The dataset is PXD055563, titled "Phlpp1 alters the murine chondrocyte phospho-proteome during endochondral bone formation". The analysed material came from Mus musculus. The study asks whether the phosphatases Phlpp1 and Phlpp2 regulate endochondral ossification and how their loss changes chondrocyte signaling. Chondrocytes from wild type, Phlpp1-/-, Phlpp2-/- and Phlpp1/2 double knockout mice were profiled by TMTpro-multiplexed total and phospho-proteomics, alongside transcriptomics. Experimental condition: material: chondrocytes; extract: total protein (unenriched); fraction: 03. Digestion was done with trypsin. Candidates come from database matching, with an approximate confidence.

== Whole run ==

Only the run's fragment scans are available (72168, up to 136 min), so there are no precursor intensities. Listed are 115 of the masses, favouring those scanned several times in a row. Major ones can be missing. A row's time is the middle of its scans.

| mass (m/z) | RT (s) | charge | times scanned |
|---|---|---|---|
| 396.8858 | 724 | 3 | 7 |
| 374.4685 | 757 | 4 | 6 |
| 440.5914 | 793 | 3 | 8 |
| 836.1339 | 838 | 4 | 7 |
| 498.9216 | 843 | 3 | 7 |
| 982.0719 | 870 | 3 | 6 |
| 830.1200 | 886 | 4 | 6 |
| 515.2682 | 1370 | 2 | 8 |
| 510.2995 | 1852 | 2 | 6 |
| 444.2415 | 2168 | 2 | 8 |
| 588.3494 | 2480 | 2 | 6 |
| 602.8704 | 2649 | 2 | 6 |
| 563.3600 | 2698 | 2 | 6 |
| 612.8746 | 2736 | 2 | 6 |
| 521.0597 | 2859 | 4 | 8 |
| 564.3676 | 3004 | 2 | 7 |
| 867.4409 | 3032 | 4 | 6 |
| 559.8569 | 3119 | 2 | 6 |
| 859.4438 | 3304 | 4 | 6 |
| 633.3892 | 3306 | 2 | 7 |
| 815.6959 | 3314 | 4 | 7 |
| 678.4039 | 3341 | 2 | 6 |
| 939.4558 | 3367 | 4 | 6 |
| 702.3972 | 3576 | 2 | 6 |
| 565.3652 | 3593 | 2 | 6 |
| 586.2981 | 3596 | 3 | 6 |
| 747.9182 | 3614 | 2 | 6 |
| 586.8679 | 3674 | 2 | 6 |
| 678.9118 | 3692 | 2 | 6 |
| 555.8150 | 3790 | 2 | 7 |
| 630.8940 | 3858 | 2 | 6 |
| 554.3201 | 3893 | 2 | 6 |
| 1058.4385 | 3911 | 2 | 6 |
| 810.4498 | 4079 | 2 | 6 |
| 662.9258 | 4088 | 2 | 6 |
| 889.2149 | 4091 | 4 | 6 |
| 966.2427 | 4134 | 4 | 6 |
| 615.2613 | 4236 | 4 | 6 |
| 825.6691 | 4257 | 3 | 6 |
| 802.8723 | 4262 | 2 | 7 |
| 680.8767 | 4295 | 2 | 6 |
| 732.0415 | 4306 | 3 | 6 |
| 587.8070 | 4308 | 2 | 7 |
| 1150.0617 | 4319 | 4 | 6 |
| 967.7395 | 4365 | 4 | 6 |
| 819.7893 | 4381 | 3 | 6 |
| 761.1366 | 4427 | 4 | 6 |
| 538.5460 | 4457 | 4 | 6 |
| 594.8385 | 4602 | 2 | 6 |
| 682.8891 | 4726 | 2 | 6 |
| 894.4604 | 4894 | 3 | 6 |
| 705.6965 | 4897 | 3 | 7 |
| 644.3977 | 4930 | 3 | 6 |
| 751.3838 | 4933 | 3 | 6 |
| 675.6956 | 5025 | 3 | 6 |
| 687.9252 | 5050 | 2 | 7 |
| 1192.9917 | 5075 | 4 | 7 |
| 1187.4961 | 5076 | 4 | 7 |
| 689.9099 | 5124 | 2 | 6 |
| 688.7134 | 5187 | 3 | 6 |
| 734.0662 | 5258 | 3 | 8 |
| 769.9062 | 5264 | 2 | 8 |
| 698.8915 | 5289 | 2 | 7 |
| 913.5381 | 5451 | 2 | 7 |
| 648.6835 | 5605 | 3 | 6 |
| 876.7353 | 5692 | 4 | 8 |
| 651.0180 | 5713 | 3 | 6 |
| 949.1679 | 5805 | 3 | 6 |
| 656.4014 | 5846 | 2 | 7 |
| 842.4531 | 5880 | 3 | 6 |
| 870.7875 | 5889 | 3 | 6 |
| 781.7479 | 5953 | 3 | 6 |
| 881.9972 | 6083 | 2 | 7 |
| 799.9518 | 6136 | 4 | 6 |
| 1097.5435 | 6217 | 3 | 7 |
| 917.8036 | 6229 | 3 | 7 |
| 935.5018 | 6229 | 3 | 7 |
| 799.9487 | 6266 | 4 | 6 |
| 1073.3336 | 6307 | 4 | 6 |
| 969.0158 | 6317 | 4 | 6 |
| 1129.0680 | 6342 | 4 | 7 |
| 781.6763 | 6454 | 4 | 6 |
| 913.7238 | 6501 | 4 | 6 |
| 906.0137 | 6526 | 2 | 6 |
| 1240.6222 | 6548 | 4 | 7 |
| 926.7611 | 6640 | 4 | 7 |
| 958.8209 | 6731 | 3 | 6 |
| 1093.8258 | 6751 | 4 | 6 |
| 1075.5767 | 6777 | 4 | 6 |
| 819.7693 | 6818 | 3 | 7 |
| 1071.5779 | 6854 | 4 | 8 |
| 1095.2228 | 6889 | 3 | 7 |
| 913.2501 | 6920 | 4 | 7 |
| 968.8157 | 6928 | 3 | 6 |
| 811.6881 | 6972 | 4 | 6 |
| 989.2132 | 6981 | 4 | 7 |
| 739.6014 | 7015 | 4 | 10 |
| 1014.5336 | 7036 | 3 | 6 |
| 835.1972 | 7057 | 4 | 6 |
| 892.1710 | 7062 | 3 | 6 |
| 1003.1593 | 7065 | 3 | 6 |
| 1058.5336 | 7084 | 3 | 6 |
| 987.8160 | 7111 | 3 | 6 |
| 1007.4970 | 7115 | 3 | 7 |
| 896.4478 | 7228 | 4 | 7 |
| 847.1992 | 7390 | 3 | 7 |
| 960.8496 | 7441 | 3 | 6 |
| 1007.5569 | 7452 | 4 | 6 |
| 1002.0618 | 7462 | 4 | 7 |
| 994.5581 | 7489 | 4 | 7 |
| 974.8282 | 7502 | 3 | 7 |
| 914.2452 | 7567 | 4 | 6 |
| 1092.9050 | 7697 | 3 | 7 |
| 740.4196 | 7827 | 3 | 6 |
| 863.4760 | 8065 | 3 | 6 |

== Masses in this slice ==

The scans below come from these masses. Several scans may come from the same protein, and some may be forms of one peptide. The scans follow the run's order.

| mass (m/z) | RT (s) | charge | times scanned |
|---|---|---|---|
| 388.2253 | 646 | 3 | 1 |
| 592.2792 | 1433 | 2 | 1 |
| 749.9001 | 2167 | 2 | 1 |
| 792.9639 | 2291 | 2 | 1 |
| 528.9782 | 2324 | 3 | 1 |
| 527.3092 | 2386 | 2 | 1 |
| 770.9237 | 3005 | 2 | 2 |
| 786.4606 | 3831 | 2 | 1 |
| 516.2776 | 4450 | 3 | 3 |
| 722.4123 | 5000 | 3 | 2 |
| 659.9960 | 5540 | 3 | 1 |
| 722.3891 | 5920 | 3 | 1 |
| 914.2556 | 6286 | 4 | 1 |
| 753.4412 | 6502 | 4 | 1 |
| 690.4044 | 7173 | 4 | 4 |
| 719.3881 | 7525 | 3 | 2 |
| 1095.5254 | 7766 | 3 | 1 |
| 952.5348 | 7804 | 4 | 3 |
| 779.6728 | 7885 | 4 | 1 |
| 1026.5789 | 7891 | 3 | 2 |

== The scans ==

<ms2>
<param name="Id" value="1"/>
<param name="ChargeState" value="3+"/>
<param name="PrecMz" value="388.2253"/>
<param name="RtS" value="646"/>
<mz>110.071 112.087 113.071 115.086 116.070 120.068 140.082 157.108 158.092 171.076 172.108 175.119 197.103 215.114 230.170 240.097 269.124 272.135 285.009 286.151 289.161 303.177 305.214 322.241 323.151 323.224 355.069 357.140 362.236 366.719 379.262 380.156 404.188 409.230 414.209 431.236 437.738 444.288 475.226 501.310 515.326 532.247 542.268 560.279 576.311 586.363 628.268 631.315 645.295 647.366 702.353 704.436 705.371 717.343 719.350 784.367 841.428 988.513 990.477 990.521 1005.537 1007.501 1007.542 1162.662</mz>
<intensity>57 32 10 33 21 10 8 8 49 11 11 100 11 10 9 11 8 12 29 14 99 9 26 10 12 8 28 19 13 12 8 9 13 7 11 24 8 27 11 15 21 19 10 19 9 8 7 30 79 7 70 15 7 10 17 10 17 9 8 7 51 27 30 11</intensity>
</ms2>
Peptide call: (tmtpro)-RAAEQQR - 99%
From: Receptor-binding cancer antigen expressed on SiSo cells (Ebag9, Q9D0V7)
Assigned peaks: 175.12 -> y1 +R; 303.18 -> y2 +Q; 431.24 -> y3 +Q; 560.28 -> y4 +E; 631.32 -> y5 +A; 702.35 -> y6 +A; 366.72 -> b4^2; 157.11 -> y1-18; 158.09 -> y1-17; 286.15 -> y2-17; 414.21 -> y3-17; 542.27 -> y4-18; 515.33 -> b2-17; 586.36 -> b3-17; 1162.66 -> p; 112.09 -> R-17 immonium; 305.21 -> intact tag

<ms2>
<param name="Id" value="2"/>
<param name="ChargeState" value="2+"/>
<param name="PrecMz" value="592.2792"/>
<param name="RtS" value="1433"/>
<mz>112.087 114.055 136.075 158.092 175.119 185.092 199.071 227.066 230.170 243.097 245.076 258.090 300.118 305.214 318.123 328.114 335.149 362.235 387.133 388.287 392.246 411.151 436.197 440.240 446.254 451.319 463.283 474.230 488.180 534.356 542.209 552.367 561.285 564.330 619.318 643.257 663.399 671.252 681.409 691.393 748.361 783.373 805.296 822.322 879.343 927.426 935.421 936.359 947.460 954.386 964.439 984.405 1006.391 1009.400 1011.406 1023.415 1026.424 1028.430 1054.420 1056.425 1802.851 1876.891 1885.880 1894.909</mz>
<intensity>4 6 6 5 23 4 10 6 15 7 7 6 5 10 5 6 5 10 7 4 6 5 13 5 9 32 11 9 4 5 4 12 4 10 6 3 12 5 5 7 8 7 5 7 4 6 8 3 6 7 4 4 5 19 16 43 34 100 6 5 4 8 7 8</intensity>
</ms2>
Peptide call: (tmtpro)-GPC(cam)ETC(cam)R - 90%
From: Nuclear transcription factor, X-box binding-like 1 (Nfxl1, E9Q8I7)
Assigned peaks: 175.12 -> y1 +R; 335.15 -> y2 +C(cam); 436.20 -> y3 +T; 822.32 -> y6 +PC(cam)E; 362.24 -> b1 +(tmtpro)-G; 619.32 -> b3 +PC(cam); 748.36 -> b4 +E; 158.09 -> y1-17; 318.12 -> y2-17; 805.30 -> y6-17; 112.09 -> R-17 immonium; 305.21 -> intact tag

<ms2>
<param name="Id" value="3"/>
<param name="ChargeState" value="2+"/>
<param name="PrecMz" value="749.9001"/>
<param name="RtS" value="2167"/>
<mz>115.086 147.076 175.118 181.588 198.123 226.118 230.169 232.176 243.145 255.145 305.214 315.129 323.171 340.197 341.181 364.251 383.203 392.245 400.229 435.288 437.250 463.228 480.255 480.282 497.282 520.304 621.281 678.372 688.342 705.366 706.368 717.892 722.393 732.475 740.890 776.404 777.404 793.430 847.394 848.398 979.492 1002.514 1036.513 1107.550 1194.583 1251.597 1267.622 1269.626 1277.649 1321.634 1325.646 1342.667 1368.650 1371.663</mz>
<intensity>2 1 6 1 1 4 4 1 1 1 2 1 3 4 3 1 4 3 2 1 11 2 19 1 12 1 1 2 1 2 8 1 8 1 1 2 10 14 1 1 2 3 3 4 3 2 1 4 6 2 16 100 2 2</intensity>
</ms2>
Peptide call: (tmtpro)-SAGGEAPQPPGAR - 99%
From: Nuclear transcription factor, X-box binding-like 1 (Nfxl1, E9Q8I7)
Assigned peaks: 175.12 -> y1 +R; 400.23 -> y4 +PGA; 497.28 -> y5 +P; 722.39 -> y7 +PQ; 793.43 -> y8 +A; 979.49 -> y10 +GE; 1036.51 -> y11 +G; 1107.55 -> y12 +A; 392.25 -> b1 +(tmtpro)-S; 520.30 -> b3 +AG; 706.37 -> b5 +GE; 777.40 -> b6 +A; 1002.51 -> b8 +PQ; 383.20 -> y4-17; 480.26 -> y5-17; 705.37 -> y7-17; 776.40 -> y8-17; 364.25 -> a1; 435.29 -> a2; 678.37 -> a5; 740.89 -> p-18^2; 226.12 -> internal PGA; 315.13 -> internal AGGE; 323.17 -> internal PQP; 305.21 -> intact tag

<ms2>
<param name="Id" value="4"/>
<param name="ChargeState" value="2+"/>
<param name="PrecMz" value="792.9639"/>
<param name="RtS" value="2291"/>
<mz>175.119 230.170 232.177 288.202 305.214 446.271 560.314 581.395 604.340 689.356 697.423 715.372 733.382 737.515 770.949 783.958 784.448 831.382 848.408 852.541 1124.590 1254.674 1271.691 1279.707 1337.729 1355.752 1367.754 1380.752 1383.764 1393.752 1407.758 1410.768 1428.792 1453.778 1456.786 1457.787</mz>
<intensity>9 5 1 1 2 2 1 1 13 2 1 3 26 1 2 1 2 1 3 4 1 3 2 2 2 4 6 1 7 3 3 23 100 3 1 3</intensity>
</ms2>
Peptide call: (tmtpro)-K(tmtpro)DEGTGTLR - 99%
From: Talin-1 (Tln1, P26039)
Assigned peaks: 175.12 -> y1 +R; 288.20 -> y2 +L; 446.27 -> y4 +GT; 604.34 -> y6 +GT; 733.38 -> y7 +E; 848.41 -> y8 +D; 737.52 -> b1 +(tmtpro)-K(tmtpro); 852.54 -> b2 +D; 715.37 -> y7-18; 831.38 -> y8-17; 1279.71 -> b7-18; 783.96 -> p-18^2; 784.45 -> p-17^2; 305.21 -> intact tag

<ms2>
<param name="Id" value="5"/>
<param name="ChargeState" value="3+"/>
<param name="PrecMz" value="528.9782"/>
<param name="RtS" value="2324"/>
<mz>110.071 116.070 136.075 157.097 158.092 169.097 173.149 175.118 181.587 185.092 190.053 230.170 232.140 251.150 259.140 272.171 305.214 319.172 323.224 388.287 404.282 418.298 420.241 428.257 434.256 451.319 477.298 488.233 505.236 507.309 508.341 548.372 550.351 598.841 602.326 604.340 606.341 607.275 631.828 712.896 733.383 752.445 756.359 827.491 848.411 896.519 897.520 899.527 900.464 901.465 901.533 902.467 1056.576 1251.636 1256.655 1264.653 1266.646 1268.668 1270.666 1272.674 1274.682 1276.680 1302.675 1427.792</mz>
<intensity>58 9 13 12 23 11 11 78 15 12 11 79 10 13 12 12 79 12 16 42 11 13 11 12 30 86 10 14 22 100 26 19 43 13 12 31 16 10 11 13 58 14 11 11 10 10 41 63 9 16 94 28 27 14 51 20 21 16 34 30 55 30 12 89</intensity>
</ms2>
The same neutral mass as scan 4, in a different charge state. Shared peaks include that scan's y1, y6, y7 and y8.
Peptide call: (tmtpro)-K(tmtpro)DEGTGTLR - 90%
From: Talin-1 (Tln1, P26039)
Assigned peaks: 175.12 -> y1 +R; 604.34 -> y6; 733.38 -> y7 +E; 848.41 -> y8 +D; 598.84 -> b6^2; 158.09 -> y1-17; 428.26 -> y4-18; 305.21 -> intact tag

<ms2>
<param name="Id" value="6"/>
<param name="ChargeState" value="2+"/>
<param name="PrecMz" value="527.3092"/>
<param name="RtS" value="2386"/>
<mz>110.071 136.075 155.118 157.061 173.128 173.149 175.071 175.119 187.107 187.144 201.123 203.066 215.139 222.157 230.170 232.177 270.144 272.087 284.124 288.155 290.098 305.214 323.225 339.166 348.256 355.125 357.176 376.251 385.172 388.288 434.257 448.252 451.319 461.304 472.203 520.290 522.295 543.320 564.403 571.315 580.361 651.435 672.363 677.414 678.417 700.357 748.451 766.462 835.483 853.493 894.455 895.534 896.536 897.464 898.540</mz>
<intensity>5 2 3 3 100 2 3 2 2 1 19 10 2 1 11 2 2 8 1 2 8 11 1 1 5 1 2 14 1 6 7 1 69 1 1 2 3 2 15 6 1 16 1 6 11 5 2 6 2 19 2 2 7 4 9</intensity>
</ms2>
Peptide call: TVSDSIK(tmtpro) - 99%
From: Talin-1 (Tln1, P26039) (or a close relative)
Assigned peaks: 451.32 -> y1 +K(tmtpro); 564.40 -> y2 +I; 651.44 -> y3 +S; 766.46 -> y4 +D; 853.49 -> y5 +S; 201.12 -> b2 +TV; 288.16 -> b3 +S; 748.45 -> y4-18; 835.48 -> y5-18; 270.14 -> b3-18; 385.17 -> b4-18; 472.20 -> b5-18; 173.13 -> a2; 175.07 -> internal SD-28; 187.11 -> internal VS; 203.07 -> internal SD; 272.09 -> internal SDS-18; 290.10 -> internal SDS; 305.21 -> intact tag

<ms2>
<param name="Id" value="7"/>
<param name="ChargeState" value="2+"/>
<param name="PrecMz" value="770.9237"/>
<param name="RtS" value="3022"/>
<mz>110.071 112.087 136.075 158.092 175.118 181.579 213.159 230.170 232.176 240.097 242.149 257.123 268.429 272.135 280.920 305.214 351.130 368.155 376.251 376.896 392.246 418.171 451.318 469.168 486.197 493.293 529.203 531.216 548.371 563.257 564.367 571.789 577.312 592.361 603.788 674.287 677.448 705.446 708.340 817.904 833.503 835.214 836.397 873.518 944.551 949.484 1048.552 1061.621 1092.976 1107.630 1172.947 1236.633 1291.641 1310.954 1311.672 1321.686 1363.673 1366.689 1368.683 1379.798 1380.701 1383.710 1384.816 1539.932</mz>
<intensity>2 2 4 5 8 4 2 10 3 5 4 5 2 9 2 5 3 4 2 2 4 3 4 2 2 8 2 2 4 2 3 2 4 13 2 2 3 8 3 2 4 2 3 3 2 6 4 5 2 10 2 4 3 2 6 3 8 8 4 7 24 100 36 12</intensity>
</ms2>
Peptide call: (tmtpro)-STVLQQQYNR - 99%
From: Talin-1 (Tln1, P26039)
Assigned peaks: 175.12 -> y1 +R; 708.34 -> y5; 836.40 -> y6 +Q; 949.48 -> y7 +L; 1048.55 -> y8 +V; 392.25 -> b1 +(tmtpro)-S; 493.29 -> b2 +T; 592.36 -> b3 +V; 705.45 -> b4 +L; 833.50 -> b5 +Q; 158.09 -> y1-17; 272.14 -> y2-17; 563.26 -> y4-17; 564.37 -> a3; 677.45 -> a4; 112.09 -> R-17 immonium; 136.08 -> Y immonium; 305.21 -> intact tag

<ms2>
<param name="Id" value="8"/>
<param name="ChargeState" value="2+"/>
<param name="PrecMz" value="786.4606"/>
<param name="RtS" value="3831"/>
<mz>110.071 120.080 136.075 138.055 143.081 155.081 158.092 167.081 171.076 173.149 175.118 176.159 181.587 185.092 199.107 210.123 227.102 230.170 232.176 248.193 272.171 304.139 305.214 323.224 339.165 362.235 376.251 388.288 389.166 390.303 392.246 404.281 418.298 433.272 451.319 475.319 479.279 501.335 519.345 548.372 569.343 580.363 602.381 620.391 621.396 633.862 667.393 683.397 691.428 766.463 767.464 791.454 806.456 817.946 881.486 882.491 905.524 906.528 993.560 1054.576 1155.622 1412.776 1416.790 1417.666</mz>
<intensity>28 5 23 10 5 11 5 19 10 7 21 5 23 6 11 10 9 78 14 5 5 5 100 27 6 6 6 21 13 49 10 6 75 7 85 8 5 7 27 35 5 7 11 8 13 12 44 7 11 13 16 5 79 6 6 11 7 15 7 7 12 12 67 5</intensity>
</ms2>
Peptide call: (tmtpro)-ITTADVSEK(tmtpro) - 99%
From: Nuclear transcription factor, X-box binding-like 1 (Nfxl1, E9Q8I7)
Assigned peaks: 451.32 -> y1 +K(tmtpro); 580.36 -> y2 +E; 667.39 -> y3 +S; 766.46 -> y4 +V; 881.49 -> y5 +D; 418.30 -> b1 +(tmtpro)-I; 519.35 -> b2 +T; 620.39 -> b3 +T; 691.43 -> b4 +A; 806.46 -> b5 +D; 905.52 -> b6 +V; 501.34 -> b2-18; 602.38 -> b3-18; 390.30 -> a1; 389.17 -> internal TTAD; 305.21 -> intact tag

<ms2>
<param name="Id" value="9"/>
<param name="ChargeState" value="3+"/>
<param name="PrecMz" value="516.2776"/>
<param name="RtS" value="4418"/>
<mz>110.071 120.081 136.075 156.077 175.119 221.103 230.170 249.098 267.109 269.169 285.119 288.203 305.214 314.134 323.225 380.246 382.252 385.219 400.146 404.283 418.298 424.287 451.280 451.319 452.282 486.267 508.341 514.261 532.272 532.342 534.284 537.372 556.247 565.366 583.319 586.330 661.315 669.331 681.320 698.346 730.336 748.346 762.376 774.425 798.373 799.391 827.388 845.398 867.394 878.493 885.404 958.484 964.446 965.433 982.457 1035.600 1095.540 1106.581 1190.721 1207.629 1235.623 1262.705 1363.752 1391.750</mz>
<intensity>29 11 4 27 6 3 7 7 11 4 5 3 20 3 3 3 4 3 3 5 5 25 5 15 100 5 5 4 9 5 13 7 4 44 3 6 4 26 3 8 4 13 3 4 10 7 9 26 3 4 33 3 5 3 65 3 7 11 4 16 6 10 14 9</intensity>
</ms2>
Peptide call: (tmtpro)-FLPSELRDEH - 99%
From: Talin-1 (Tln1, P26039)
Assigned peaks: 156.08 -> y1 +H; 285.12 -> y2 +E; 400.15 -> y3 +D; 556.25 -> y4 +R; 669.33 -> y5 +L; 798.37 -> y6 +E; 885.40 -> y7 +S; 982.46 -> y8 +P; 1095.54 -> y9 +L; 452.28 -> b1 +(tmtpro)-F; 565.37 -> b2 +L; 878.49 -> b5 +PSE; 1262.71 -> b8 +LRD; 1391.75 -> b9 +E; 267.11 -> y2-18; 867.39 -> y7-18; 964.45 -> y8-18; 965.43 -> y8-17; 424.29 -> a1; 537.37 -> a2; 1363.75 -> a9; 314.13 -> internal PSE; 385.22 -> internal LRD; 486.27 -> internal SELR; 514.26 -> internal ELRD; 583.32 -> internal PSELR; 698.35 -> internal PSELRD; 110.07 -> H immonium; 120.08 -> F immonium; 305.21 -> intact tag

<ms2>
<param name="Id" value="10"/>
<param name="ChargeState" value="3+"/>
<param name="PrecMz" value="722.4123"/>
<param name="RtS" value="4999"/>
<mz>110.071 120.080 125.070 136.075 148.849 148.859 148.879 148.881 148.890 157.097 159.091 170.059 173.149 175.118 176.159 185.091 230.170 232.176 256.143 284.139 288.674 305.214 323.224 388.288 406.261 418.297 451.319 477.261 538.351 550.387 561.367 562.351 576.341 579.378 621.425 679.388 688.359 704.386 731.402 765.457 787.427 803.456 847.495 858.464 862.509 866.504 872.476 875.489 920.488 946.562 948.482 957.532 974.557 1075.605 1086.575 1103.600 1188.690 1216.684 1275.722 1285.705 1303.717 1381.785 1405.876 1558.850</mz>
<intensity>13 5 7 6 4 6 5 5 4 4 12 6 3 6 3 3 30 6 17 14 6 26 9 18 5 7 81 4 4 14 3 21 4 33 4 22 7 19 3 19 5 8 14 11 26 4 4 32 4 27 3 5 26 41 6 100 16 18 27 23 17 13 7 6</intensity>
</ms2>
Peptide call: (tmtpro)-RDEVAVELSPWQK(tmtpro) - 99%
From: Nuclear transcription factor, X-box binding-like 1 (Nfxl1, E9Q8I7)
Assigned peaks: 451.32 -> y1 +K(tmtpro); 579.38 -> y2 +Q; 765.46 -> y3 +W; 862.51 -> y4 +P; 576.34 -> b2 +(tmtpro)-RD; 288.67 -> b2^2; 875.49 -> b5 +EVA; 974.56 -> b6 +V; 1103.60 -> b7 +E; 1216.68 -> b8 +L; 1303.72 -> b9 +S; 561.37 -> y2-18; 562.35 -> y2-17; 688.36 -> b3-17; 787.43 -> b4-17; 858.46 -> b5-17; 957.53 -> b6-17; 1086.58 -> b7-17; 1285.71 -> b9-18; 847.50 -> a5; 946.56 -> a6; 1075.61 -> a7; 1188.69 -> a8; 1275.72 -> a9; 157.10 -> internal SP-28; 185.09 -> internal SP; 256.14 -> internal PW-28; 284.14 -> internal PW; 159.09 -> W immonium; 305.21 -> intact tag

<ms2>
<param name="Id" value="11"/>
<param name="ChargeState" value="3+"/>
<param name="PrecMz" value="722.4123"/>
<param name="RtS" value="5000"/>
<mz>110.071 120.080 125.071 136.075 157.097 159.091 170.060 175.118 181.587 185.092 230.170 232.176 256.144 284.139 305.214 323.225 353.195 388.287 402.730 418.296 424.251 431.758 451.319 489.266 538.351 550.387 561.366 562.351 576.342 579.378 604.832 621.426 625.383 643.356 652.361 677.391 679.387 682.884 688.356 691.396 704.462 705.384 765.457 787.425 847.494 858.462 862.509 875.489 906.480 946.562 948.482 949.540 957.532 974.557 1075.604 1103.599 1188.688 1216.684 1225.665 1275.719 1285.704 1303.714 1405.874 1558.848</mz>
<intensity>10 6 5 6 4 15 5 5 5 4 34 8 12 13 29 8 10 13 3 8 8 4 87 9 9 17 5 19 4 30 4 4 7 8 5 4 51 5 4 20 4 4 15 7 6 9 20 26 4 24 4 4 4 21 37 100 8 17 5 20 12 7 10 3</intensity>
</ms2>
The same precursor as scan 10 and at about the same time. Shared peaks include that scan's b6, b7, b8, b9, y1, y2, y3 and y4.
Peptide call: (tmtpro)-RDEVAVELSPWQK(tmtpro) - 99%
From: Nuclear transcription factor, X-box binding-like 1 (Nfxl1, E9Q8I7)
Assigned peaks: 451.32 -> y1 +K(tmtpro); 579.38 -> y2 +Q; 765.46 -> y3 +W; 862.51 -> y4 +P; 431.76 -> y4^2; 949.54 -> y5 +S; 576.34 -> b2 +(tmtpro)-RD; 705.38 -> b3 +E; 353.20 -> b3^2; 402.73 -> b4^2 +V; 875.49 -> b5 +A; 974.56 -> b6 +V; 1103.60 -> b7 +E; 1216.68 -> b8 +L; 1303.71 -> b9 +S; 652.36 -> b9^2; 561.37 -> y2-18; 562.35 -> y2-17; 688.36 -> b3-17; 787.43 -> b4-17; 858.46 -> b5-17; 957.53 -> b6-17; 1285.70 -> b9-18; 643.36 -> b9-18^2; 677.39 -> a3; 847.49 -> a5; 946.56 -> a6; 1075.60 -> a7; 1188.69 -> a8; 1275.72 -> a9; 157.10 -> internal SP-28; 185.09 -> internal SP; 256.14 -> internal PW-28; 284.14 -> internal PW; 159.09 -> W immonium; 305.21 -> intact tag

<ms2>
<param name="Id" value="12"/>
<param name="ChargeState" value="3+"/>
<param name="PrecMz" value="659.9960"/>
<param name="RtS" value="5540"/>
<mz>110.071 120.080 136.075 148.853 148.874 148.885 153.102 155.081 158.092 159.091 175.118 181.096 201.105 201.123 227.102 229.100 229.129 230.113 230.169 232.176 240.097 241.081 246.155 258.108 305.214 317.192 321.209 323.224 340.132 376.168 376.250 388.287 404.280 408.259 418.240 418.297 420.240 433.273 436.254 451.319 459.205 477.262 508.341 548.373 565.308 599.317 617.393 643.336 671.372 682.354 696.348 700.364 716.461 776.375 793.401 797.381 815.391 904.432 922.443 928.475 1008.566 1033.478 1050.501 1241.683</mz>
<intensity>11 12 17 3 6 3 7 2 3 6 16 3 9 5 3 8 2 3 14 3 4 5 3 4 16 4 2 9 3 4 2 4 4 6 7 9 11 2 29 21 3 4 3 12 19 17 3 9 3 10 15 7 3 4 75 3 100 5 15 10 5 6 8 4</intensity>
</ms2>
Peptide call: (tmtpro)-MYTDIQEPMFTAAR - 99%
From: Ubiquilin-4 (Ubqln4, Q99NB8)
Assigned peaks: 175.12 -> y1 +R; 246.16 -> y2 +A; 317.19 -> y3 +A; 418.24 -> y4 +T; 565.31 -> y5 +F; 696.35 -> y6 +M; 793.40 -> y7 +P; 922.44 -> y8 +E; 1050.50 -> y9 +Q; 436.25 -> b1 +(tmtpro)-M; 599.32 -> b2 +Y; 700.36 -> b3 +T; 815.39 -> b4 +D; 928.48 -> b5 +I; 158.09 -> y1-17; 229.13 -> y2-17; 776.38 -> y7-17; 904.43 -> y8-18; 1033.48 -> y9-17; 682.35 -> b3-18; 797.38 -> b4-18; 408.26 -> a1; 201.11 -> internal PM-28; 227.10 -> internal EP; 229.10 -> internal PM; 230.11 -> internal QE-28; 240.10 -> internal QE-18; 258.11 -> internal QE; 376.17 -> internal PMF; 120.08 -> F immonium; 136.08 -> Y immonium; 305.21 -> intact tag

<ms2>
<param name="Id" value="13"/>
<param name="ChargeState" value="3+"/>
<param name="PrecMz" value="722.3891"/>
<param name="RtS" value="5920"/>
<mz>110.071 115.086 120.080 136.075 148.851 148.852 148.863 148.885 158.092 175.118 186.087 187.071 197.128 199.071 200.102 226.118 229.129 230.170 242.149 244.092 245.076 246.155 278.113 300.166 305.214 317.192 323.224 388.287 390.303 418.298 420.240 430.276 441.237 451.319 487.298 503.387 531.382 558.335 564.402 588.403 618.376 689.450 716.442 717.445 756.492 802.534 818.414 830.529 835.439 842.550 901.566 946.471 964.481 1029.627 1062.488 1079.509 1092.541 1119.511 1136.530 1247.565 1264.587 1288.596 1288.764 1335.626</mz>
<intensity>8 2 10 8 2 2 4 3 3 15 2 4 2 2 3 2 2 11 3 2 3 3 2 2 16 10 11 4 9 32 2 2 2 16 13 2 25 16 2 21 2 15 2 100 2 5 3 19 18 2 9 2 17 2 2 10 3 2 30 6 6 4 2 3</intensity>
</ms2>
Peptide call: (tmtpro)-LLGEIAQGN(deam)ENYAGIAAR - 99%
From: Talin-1 (Tln1, P26039)
Assigned peaks: 175.12 -> y1 +R; 246.16 -> y2 +A; 317.19 -> y3 +A; 430.28 -> y4 +I; 487.30 -> y5 +G; 558.34 -> y6 +A; 835.44 -> y8 +NY; 964.48 -> y9 +E; 1079.51 -> y10 +N(deam); 1136.53 -> y11 +G; 1264.59 -> y12 +Q; 1335.63 -> y13 +A; 418.30 -> b1 +(tmtpro)-L; 531.38 -> b2 +L; 588.40 -> b3 +G; 717.45 -> b4 +E; 830.53 -> b5 +I; 901.57 -> b6 +A; 1029.63 -> b7 +Q; 158.09 -> y1-17; 229.13 -> y2-17; 300.17 -> y3-17; 818.41 -> y8-17; 946.47 -> y9-18; 1062.49 -> y10-17; 1119.51 -> y11-17; 1247.57 -> y12-17; 390.30 -> a1; 503.39 -> a2; 689.45 -> a4; 802.53 -> a5; 186.09 -> internal QG; 187.07 -> internal GE; 200.10 -> internal AQ; 242.15 -> internal AGI; 244.09 -> internal EN; 245.08 -> internal N(deam)E; 278.11 -> internal NY; 136.08 -> Y immonium; 305.21 -> intact tag

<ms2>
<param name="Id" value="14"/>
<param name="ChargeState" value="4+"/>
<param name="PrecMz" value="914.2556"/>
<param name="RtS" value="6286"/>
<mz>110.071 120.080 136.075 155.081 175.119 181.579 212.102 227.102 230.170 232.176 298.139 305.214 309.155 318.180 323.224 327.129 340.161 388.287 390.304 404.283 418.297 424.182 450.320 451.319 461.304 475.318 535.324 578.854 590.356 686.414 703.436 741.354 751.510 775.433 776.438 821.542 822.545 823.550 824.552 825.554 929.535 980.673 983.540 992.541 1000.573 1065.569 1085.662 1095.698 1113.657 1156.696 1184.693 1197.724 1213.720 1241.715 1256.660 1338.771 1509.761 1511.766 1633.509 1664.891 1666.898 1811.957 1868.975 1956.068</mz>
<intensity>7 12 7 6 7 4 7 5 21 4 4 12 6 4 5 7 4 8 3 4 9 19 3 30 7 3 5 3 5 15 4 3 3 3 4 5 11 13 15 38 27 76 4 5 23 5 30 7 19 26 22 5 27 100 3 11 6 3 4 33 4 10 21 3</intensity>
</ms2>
Peptide call: (tmtpro)-ERIPEALAGPPNDFGLFLSDDDPK(tmtpro)K(tmtpro) - 99%
From: Talin-1 (Tln1, P26039)
Assigned peaks: 451.32 -> y1 +K(tmtpro); 980.67 -> y3 +PK(tmtpro); 1095.70 -> y4 +D; 590.36 -> b2 +(tmtpro)-ER; 703.44 -> b3 +I; 929.54 -> b5 +PE; 1000.57 -> b6 +A; 1113.66 -> b7 +L; 1184.69 -> b8 +A; 1241.72 -> b9 +G; 1338.77 -> b10 +P; 775.43 -> b12^2 +PN; 1664.89 -> b13 +D; 1811.96 -> b14 +F; 1868.98 -> b15 +G; 686.41 -> b3-17; 983.54 -> b6-17; 1085.66 -> a7; 1156.70 -> a8; 1213.72 -> a9; 155.08 -> internal GP; 212.10 -> internal PN; 227.10 -> internal PE; 298.14 -> internal PEA; 309.16 -> internal PPN; 318.18 -> internal FGL; 327.13 -> internal PND; 424.18 -> internal PPND; 120.08 -> F immonium; 305.21 -> intact tag

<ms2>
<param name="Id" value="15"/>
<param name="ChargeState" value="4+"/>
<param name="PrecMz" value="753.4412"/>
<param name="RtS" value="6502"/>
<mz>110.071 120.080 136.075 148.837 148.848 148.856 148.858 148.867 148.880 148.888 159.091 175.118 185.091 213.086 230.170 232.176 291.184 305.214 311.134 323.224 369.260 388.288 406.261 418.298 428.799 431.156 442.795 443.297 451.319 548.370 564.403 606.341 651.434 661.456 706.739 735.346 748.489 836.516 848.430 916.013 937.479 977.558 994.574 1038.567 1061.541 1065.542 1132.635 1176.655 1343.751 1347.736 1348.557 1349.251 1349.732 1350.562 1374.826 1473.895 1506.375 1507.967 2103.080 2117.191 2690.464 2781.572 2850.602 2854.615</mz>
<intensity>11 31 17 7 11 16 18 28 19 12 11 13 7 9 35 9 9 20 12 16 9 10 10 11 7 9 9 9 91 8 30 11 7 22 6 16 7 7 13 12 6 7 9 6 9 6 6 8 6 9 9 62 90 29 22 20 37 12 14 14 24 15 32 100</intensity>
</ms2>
Peptide call: (tmtpro)-K(tmtpro)FVVYEVLREDEFSPLK(tmtpro) - 99%
From: UDP-N-acetylhexosamine pyrophosphorylase (Uap1, Q91YN5)
Assigned peaks: 451.32 -> y1 +K(tmtpro); 564.40 -> y2 +L; 661.46 -> y3 +P; 748.49 -> y4 +S; 369.26 -> b1^2 +(tmtpro)-K(tmtpro); 442.80 -> b2^2 +F; 1374.83 -> b6; 1473.90 -> b7 +V; 120.08 -> F immonium; 136.08 -> Y immonium; 305.21 -> intact tag; 443.30 -> b2^2+i

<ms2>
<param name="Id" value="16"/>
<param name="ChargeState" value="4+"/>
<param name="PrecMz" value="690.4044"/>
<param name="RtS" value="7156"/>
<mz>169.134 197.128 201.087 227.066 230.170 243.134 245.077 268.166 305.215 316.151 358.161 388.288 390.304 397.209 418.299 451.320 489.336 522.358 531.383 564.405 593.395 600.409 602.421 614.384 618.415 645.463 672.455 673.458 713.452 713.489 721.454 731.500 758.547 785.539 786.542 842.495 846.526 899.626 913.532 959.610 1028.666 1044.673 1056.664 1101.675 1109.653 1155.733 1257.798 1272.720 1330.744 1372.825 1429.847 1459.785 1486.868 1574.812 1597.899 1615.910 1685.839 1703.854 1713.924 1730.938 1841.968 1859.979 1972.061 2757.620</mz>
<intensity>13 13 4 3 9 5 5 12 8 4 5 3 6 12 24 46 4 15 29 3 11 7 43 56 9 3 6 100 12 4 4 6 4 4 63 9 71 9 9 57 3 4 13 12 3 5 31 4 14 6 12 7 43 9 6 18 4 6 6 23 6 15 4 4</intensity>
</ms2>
Peptide call: (tmtpro)-LLAALLEDEGGN(deam)GRPLLQAAK(tmtpro) - 99%
From: Talin-1 (Tln1, P26039)
Assigned peaks: 451.32 -> y1 +K(tmtpro); 522.36 -> y2 +A; 593.40 -> y3 +A; 721.45 -> y4 +Q; 1044.67 -> y7 +PLL; 1257.80 -> y9 +GR; 1372.83 -> y10 +N(deam); 1429.85 -> y11 +G; 1486.87 -> y12 +G; 1615.91 -> y13 +E; 1730.94 -> y14 +D; 1859.98 -> y15 +E; 418.30 -> b1 +(tmtpro)-L; 531.38 -> b2 +L; 602.42 -> b3 +A; 673.46 -> b4 +A; 786.54 -> b5 +L; 899.63 -> b6 +L; 1028.67 -> b7 +E; 1597.90 -> y13-18; 1713.92 -> y14-17; 1841.97 -> y15-18; 390.30 -> a1; 645.46 -> a4; 758.55 -> a5; 227.07 -> internal ED-18; 243.13 -> internal LE; 245.08 -> internal ED; 358.16 -> internal LED; 305.22 -> intact tag

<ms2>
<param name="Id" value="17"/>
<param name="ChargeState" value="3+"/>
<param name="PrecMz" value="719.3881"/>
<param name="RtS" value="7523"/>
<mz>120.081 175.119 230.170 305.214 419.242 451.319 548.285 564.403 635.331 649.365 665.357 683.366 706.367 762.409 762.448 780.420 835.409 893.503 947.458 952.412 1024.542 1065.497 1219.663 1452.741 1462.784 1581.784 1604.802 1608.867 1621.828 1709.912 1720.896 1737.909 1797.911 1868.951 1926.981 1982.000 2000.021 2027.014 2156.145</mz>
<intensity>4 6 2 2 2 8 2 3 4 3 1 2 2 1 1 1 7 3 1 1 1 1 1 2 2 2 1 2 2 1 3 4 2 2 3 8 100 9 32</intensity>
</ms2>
Peptide call: (tmtpro)-MVGGIAQIIAAQEEMLR + a sodium ion in place of a proton (+21.982 Da) (site open) - 90%
From: Talin-1 (Tln1, P26039)
Assigned peaks: 175.12 -> y1 +R; 419.24 -> y3 +ML; 548.29 -> y4 +E; 1621.83 -> y15; 1720.90 -> y16 +V; 649.37 -> b4; 762.45 -> b5 +I; 1608.87 -> b13; 1737.91 -> b14 +E; 1868.95 -> b15 +M; 952.41 -> y8-17; 1065.50 -> y9-17; 1604.80 -> y15-17; 1709.91 -> a14; 2156.15 -> p; 305.21 -> intact tag

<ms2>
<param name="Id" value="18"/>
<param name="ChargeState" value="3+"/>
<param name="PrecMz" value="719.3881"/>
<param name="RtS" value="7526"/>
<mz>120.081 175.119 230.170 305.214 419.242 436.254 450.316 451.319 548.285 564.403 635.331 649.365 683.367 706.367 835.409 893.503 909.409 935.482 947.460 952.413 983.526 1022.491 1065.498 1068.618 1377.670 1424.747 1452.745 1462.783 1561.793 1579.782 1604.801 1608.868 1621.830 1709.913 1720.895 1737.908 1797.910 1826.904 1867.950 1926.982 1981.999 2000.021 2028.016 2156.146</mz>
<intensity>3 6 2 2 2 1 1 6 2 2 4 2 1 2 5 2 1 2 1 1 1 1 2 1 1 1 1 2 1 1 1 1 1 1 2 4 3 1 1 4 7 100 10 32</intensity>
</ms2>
Same neutral mass and time as scan 17, whose b4, b13, b14, y3, y4, y15 and y16 recur. So it is probably the same peptide, although on its own this scan gives no match.
Peptide call: no reliable match

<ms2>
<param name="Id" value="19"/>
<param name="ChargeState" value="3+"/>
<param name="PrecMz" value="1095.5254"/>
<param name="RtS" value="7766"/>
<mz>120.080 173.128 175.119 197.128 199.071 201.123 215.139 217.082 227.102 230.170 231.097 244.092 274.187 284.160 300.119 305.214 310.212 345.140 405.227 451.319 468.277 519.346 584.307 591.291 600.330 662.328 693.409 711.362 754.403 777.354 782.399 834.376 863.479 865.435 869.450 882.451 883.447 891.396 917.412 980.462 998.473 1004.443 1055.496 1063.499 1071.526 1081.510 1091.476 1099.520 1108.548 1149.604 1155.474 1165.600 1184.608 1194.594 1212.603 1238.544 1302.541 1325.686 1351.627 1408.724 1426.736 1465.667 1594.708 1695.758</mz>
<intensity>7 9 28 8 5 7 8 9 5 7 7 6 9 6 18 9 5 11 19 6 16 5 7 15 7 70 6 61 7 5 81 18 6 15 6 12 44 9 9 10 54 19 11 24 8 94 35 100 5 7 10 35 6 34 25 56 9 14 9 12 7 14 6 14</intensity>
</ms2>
Peptide call: (tmtpro)-YDQATDTILTVTENIFSSM(ox)GDAGEMVR - 99%
From: Talin-1 (Tln1, P26039)
Assigned peaks: 175.12 -> y1 +R; 274.19 -> y2 +V; 405.23 -> y3 +M; 591.29 -> y5 +GE; 662.33 -> y6 +A; 777.35 -> y7 +D; 834.38 -> y8 +G; 1155.47 -> y11 +SSM(ox); 1302.54 -> y12 +F; 1351.63 -> y25^2; 468.28 -> b1 +(tmtpro)-Y; 711.36 -> b3 +DQ; 782.40 -> b4 +A; 883.45 -> b5 +T; 998.47 -> b6 +D; 1099.52 -> b7 +T; 1212.60 -> b8 +I; 1325.69 -> b9 +L; 1426.74 -> b10 +T; 917.41 -> y9-64; 1004.44 -> y10-64; 1091.48 -> y11-64; 1238.54 -> y12-64; 1465.67 -> y14-64; 1594.71 -> y15-64; 1695.76 -> y16-64; 865.44 -> b5-18; 1081.51 -> b7-18; 1194.59 -> b8-18; 1408.72 -> b10-18; 754.40 -> a4; 1071.53 -> a7; 1184.61 -> a8; 173.13 -> internal TV-28; 197.13 -> internal TI-18; 199.07 -> internal TD-18; 201.12 -> internal TV; 215.14 -> internal TI; 217.08 -> internal TD; 231.10 -> internal TE; 244.09 -> internal DQ; 345.14 -> internal TEN; 120.08 -> F immonium; 305.21 -> intact tag

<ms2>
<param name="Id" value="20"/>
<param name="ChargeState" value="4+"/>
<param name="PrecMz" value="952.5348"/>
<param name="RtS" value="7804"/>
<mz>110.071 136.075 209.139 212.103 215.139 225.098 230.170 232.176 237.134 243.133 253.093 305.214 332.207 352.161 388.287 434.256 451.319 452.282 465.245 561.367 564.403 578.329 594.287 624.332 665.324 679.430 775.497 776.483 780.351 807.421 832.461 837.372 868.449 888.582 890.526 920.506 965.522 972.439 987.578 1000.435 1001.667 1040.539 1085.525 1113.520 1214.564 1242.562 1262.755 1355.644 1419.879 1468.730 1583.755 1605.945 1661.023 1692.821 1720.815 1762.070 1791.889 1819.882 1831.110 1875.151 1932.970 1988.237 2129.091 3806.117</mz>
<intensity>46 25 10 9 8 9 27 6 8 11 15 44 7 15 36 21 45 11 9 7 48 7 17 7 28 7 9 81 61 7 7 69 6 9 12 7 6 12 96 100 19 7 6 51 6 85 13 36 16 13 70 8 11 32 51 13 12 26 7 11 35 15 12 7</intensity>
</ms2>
Peptide call: (tmtpro)-EC(cam)AN(deam)GYLELLDHVLLTLQK(tmtpro)PNPDLK(tmtpro) - 99%
From: Talin-1 (Tln1, P26039)
Assigned peaks: 451.32 -> y1 +K(tmtpro); 564.40 -> y2 +L; 679.43 -> y3 +D; 776.48 -> y4 +P; 890.53 -> y5 +N; 987.58 -> y6 +P; 1419.88 -> y7 +K(tmtpro); 1661.02 -> y9 +LQ; 1762.07 -> y10 +T; 1875.15 -> y11 +L; 1988.24 -> y12 +L; 434.26 -> b1 +(tmtpro)-E; 594.29 -> b2 +C(cam); 665.32 -> b3 +A; 780.35 -> b4 +N(deam); 837.37 -> b5 +G; 1000.44 -> b6 +Y; 1113.52 -> b7 +L; 1242.56 -> b8 +E; 1355.64 -> b9 +L; 1468.73 -> b10 +L; 1583.76 -> b11 +D; 1720.82 -> b12 +H; 1819.88 -> b13 +V; 1932.97 -> b14 +L; 2129.09 -> b16-18; 972.44 -> a6; 1085.53 -> a7; 1214.56 -> a8; 1692.82 -> a12; 1791.89 -> a13; 209.14 -> internal HV-28; 212.10 -> internal PN; 215.14 -> internal LT; 225.10 -> internal DH-28; 237.13 -> internal HV; 243.13 -> internal LE; 253.09 -> internal DH; 352.16 -> internal DHV; 465.25 -> internal LDHV; 561.37 -> internal QK(tmtpro); 775.50 -> internal TLQK(tmtpro); 110.07 -> H immonium; 136.08 -> Y immonium; 305.21 -> intact tag

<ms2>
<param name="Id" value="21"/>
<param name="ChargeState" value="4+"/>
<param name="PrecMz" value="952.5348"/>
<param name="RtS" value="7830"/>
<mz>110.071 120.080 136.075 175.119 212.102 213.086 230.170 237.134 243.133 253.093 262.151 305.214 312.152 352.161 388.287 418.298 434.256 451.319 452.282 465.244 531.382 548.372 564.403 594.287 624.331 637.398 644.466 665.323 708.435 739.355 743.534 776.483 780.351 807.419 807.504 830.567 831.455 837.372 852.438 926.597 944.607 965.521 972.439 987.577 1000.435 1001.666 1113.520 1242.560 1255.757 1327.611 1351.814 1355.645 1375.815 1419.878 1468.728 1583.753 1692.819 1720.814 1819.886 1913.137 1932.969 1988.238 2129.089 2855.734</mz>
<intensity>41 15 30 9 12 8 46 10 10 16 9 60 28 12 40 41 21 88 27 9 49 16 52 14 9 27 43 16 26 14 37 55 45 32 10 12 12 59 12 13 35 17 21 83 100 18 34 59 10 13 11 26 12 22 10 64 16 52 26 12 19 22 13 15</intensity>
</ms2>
The same precursor as scan 20 and at about the same time. The peaks in common include scan 20's b13, b14, y1, y2, y4, y6, y7 and y12.
Peptide call: (tmtpro)-EC(cam)AN(deam)GYLELLDHVLLTLQK(tmtpro)PNPDLK(tmtpro) - 99%
From: Talin-1 (Tln1, P26039)
Assigned peaks: 451.32 -> y1 +K(tmtpro); 564.40 -> y2 +L; 776.48 -> y4 +PD; 987.58 -> y6 +PN; 1419.88 -> y7 +K(tmtpro); 1988.24 -> y12; 434.26 -> b1 +(tmtpro)-E; 594.29 -> b2 +C(cam); 665.32 -> b3 +A; 780.35 -> b4 +N(deam); 837.37 -> b5 +G; 1000.44 -> b6 +Y; 1113.52 -> b7 +L; 1242.56 -> b8 +E; 1355.65 -> b9 +L; 1468.73 -> b10 +L; 1583.75 -> b11 +D; 1720.81 -> b12 +H; 1819.89 -> b13 +V; 1932.97 -> b14 +L; 2129.09 -> b16-18; 972.44 -> a6; 1692.82 -> a12; 212.10 -> internal PN; 213.09 -> internal PD; 237.13 -> internal HV; 243.13 -> internal LE; 253.09 -> internal DH; 352.16 -> internal DHV; 465.24 -> internal LDHV; 110.07 -> H immonium; 136.08 -> Y immonium; 305.21 -> intact tag

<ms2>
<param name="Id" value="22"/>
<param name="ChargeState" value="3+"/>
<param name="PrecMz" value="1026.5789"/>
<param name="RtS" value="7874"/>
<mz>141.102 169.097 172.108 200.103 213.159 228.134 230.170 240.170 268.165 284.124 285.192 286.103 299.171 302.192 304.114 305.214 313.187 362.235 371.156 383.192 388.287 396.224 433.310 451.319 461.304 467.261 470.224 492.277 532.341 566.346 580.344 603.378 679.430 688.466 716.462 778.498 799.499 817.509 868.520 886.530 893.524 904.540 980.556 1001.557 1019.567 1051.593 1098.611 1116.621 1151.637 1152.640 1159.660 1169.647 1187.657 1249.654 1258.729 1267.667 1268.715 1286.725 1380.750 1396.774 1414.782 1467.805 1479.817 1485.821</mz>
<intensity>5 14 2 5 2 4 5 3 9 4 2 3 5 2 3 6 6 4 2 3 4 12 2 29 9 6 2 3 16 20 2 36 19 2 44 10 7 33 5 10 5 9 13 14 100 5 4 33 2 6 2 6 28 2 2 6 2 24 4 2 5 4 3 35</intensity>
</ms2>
Peptide call: (tmtpro)-GVAALTSDPAVQAIVLDTASDVLDK(tmtpro) - 99%
From: Talin-1 (Tln1, P26039)
Assigned peaks: 451.32 -> y1 +K(tmtpro); 566.35 -> y2 +D; 679.43 -> y3 +L; 778.50 -> y4 +V; 893.52 -> y5 +D; 980.56 -> y6 +S; 1051.59 -> y7 +A; 1152.64 -> y8 +T; 1267.67 -> y9 +D; 1380.75 -> y10 +L; 1479.82 -> y11 +V; 362.24 -> b1 +(tmtpro)-G; 461.30 -> b2 +V; 532.34 -> b3 +A; 603.38 -> b4 +A; 716.46 -> b5 +L; 817.51 -> b6 +T; 904.54 -> b7 +S; 1019.57 -> b8 +D; 1116.62 -> b9 +P; 1187.66 -> b10 +A; 1286.73 -> b11 +V; 1414.78 -> b12 +Q; 1485.82 -> b13 +A; 1249.65 -> y9-18; 799.50 -> b6-18; 886.53 -> b7-18; 1001.56 -> b8-18; 1098.61 -> b9-18; 1169.65 -> b10-18; 1268.72 -> b11-18; 1396.77 -> b12-18; 1467.81 -> b13-18; 433.31 -> a2; 688.47 -> a5; 1159.66 -> a10; 1258.73 -> a11; 141.10 -> internal PA-28; 169.10 -> internal PA; 172.11 -> internal QA-28; 200.10 -> internal QA; 213.16 -> internal IV; 228.13 -> internal VQ; 268.17 -> internal PAV; 284.12 -> internal DPA; 286.10 -> internal TSD-18; 299.17 -> internal AVQ; 304.11 -> internal TSD; 313.19 -> internal QAI; 371.16 -> internal SDPA; 383.19 -> internal DPAV; 396.22 -> internal PAVQ; 467.26 -> internal PAVQA; 580.34 -> internal PAVQAI; 305.21 -> intact tag

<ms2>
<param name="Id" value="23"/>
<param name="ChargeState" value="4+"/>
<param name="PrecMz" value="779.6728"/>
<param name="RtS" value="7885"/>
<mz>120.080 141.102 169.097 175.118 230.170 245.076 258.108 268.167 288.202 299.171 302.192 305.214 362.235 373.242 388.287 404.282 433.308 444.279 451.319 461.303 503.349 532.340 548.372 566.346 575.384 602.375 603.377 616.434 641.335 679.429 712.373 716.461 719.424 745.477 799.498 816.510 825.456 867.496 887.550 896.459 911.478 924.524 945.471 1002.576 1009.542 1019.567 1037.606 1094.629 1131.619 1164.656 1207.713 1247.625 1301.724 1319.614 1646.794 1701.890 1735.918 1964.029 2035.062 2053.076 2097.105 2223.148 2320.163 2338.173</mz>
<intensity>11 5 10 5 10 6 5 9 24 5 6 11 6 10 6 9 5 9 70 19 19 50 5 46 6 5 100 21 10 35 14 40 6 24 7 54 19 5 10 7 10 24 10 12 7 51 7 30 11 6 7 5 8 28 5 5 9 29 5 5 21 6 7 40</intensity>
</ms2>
Compared with scan 22, the neutral mass is about 37.95 Da heavier. Shared peaks include that scan's b2, b3, b4, b5, b8, y1, y2 and y3.
Peptide call: (tmtpro)-GVAALTSDPAVQAIVLDTASDVLDK(tmtpro) and a calcium ion in place of two protons (+37.947 Da), position not fixed by the fragments - 90%
From: Talin-1 (Tln1, P26039)
Assigned peaks: 451.32 -> y1 +K(tmtpro); 566.35 -> y2 +D; 679.43 -> y3 +L; 1701.89 -> y13; 2097.11 -> y17; 362.24 -> b1 +(tmtpro)-G; 461.30 -> b2 +V; 532.34 -> b3 +A; 603.38 -> b4 +A; 716.46 -> b5 +L; 1019.57 -> b8 +TSD; 1964.03 -> b17; 2223.15 -> b20 +TAS; 2338.17 -> b21 +D; 799.50 -> b6-18; 2320.16 -> b21-18; 433.31 -> a2; 575.38 -> a4; 141.10 -> internal PA-28; 169.10 -> internal PA; 268.17 -> internal PAV; 299.17 -> internal AVQ; 305.21 -> intact tag

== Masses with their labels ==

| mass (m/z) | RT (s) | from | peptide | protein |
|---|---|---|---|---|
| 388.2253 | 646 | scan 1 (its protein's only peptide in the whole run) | (tmtpro)-RAAEQQR | Ebag9 (rests on one peptide) |
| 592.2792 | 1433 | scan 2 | (tmtpro)-GPC(cam)ETC(cam)R | Nfxl1 |
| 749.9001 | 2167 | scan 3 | (tmtpro)-SAGGEAPQPPGAR | Nfxl1 |
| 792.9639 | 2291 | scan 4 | (tmtpro)-K(tmtpro)DEGTGTLR | Tln1 |
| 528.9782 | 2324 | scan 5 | (tmtpro)-K(tmtpro)DEGTGTLR | Tln1 |
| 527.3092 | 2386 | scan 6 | TVSDSIK(tmtpro) | Tln1 (or a close relative) |
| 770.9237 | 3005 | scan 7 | (tmtpro)-STVLQQQYNR | Tln1 |
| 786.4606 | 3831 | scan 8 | (tmtpro)-ITTADVSEK(tmtpro) | Nfxl1 |
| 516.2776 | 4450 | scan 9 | (tmtpro)-FLPSELRDEH | Tln1 |
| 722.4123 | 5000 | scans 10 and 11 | (tmtpro)-RDEVAVELSPWQK(tmtpro) | Nfxl1 |
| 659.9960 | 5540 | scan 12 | (tmtpro)-MYTDIQEPMFTAAR | Ubqln4 |
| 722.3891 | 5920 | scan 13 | (tmtpro)-LLGEIAQGN(deam)ENYAGIAAR | Tln1 |
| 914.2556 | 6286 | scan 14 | (tmtpro)-ERIPEALAGPPNDFGLFLSDDDPK(tmtpro)K(tmtpro) | Tln1 |
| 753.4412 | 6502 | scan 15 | (tmtpro)-K(tmtpro)FVVYEVLREDEFSPLK(tmtpro) | Uap1 |
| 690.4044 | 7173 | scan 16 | (tmtpro)-LLAALLEDEGGN(deam)GRPLLQAAK(tmtpro) | Tln1 |
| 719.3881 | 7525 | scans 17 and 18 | (tmtpro)-MVGGIAQIIAAQEEMLR and a sodium ion in place of a proton (+21.982 Da), position not fixed by the fragments | Tln1 |
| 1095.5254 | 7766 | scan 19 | (tmtpro)-YDQATDTILTVTENIFSSM(ox)GDAGEMVR | Tln1 |
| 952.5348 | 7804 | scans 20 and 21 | (tmtpro)-EC(cam)AN(deam)GYLELLDHVLLTLQK(tmtpro)PNPDLK(tmtpro) | Tln1 |
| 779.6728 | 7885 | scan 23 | (tmtpro)-GVAALTSDPAVQAIVLDTASDVLDK(tmtpro), carrying a calcium ion in place of two protons (+37.947 Da) at an undetermined site | Tln1 |
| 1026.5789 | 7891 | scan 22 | (tmtpro)-GVAALTSDPAVQAIVLDTASDVLDK(tmtpro) | Tln1 |

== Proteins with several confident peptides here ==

- Scans 2, 3, 8, 10 and 11: 4 peptides of Nuclear transcription factor, X-box binding-like 1 (Nfxl1, E9Q8I7). These scans cover residues 67-79, 443-449, 758-766 and 881-893 of its 918 residues.
- Scans 4, 5, 6, 7, 9, 13, 14, 16, 17, 19, 20, 21, 22 and 23: 11 peptides of Talin-1 (Tln1, P26039). These scans cover residues 34-58, 138-146, 429-438, 593-613, 798-824, 1105-1122, 1137-1161, 1639-1645, 2242-2266, 2494-2510 and 2532-2541 of its 2541 residues. 1 of the peptides could also come from a close relative.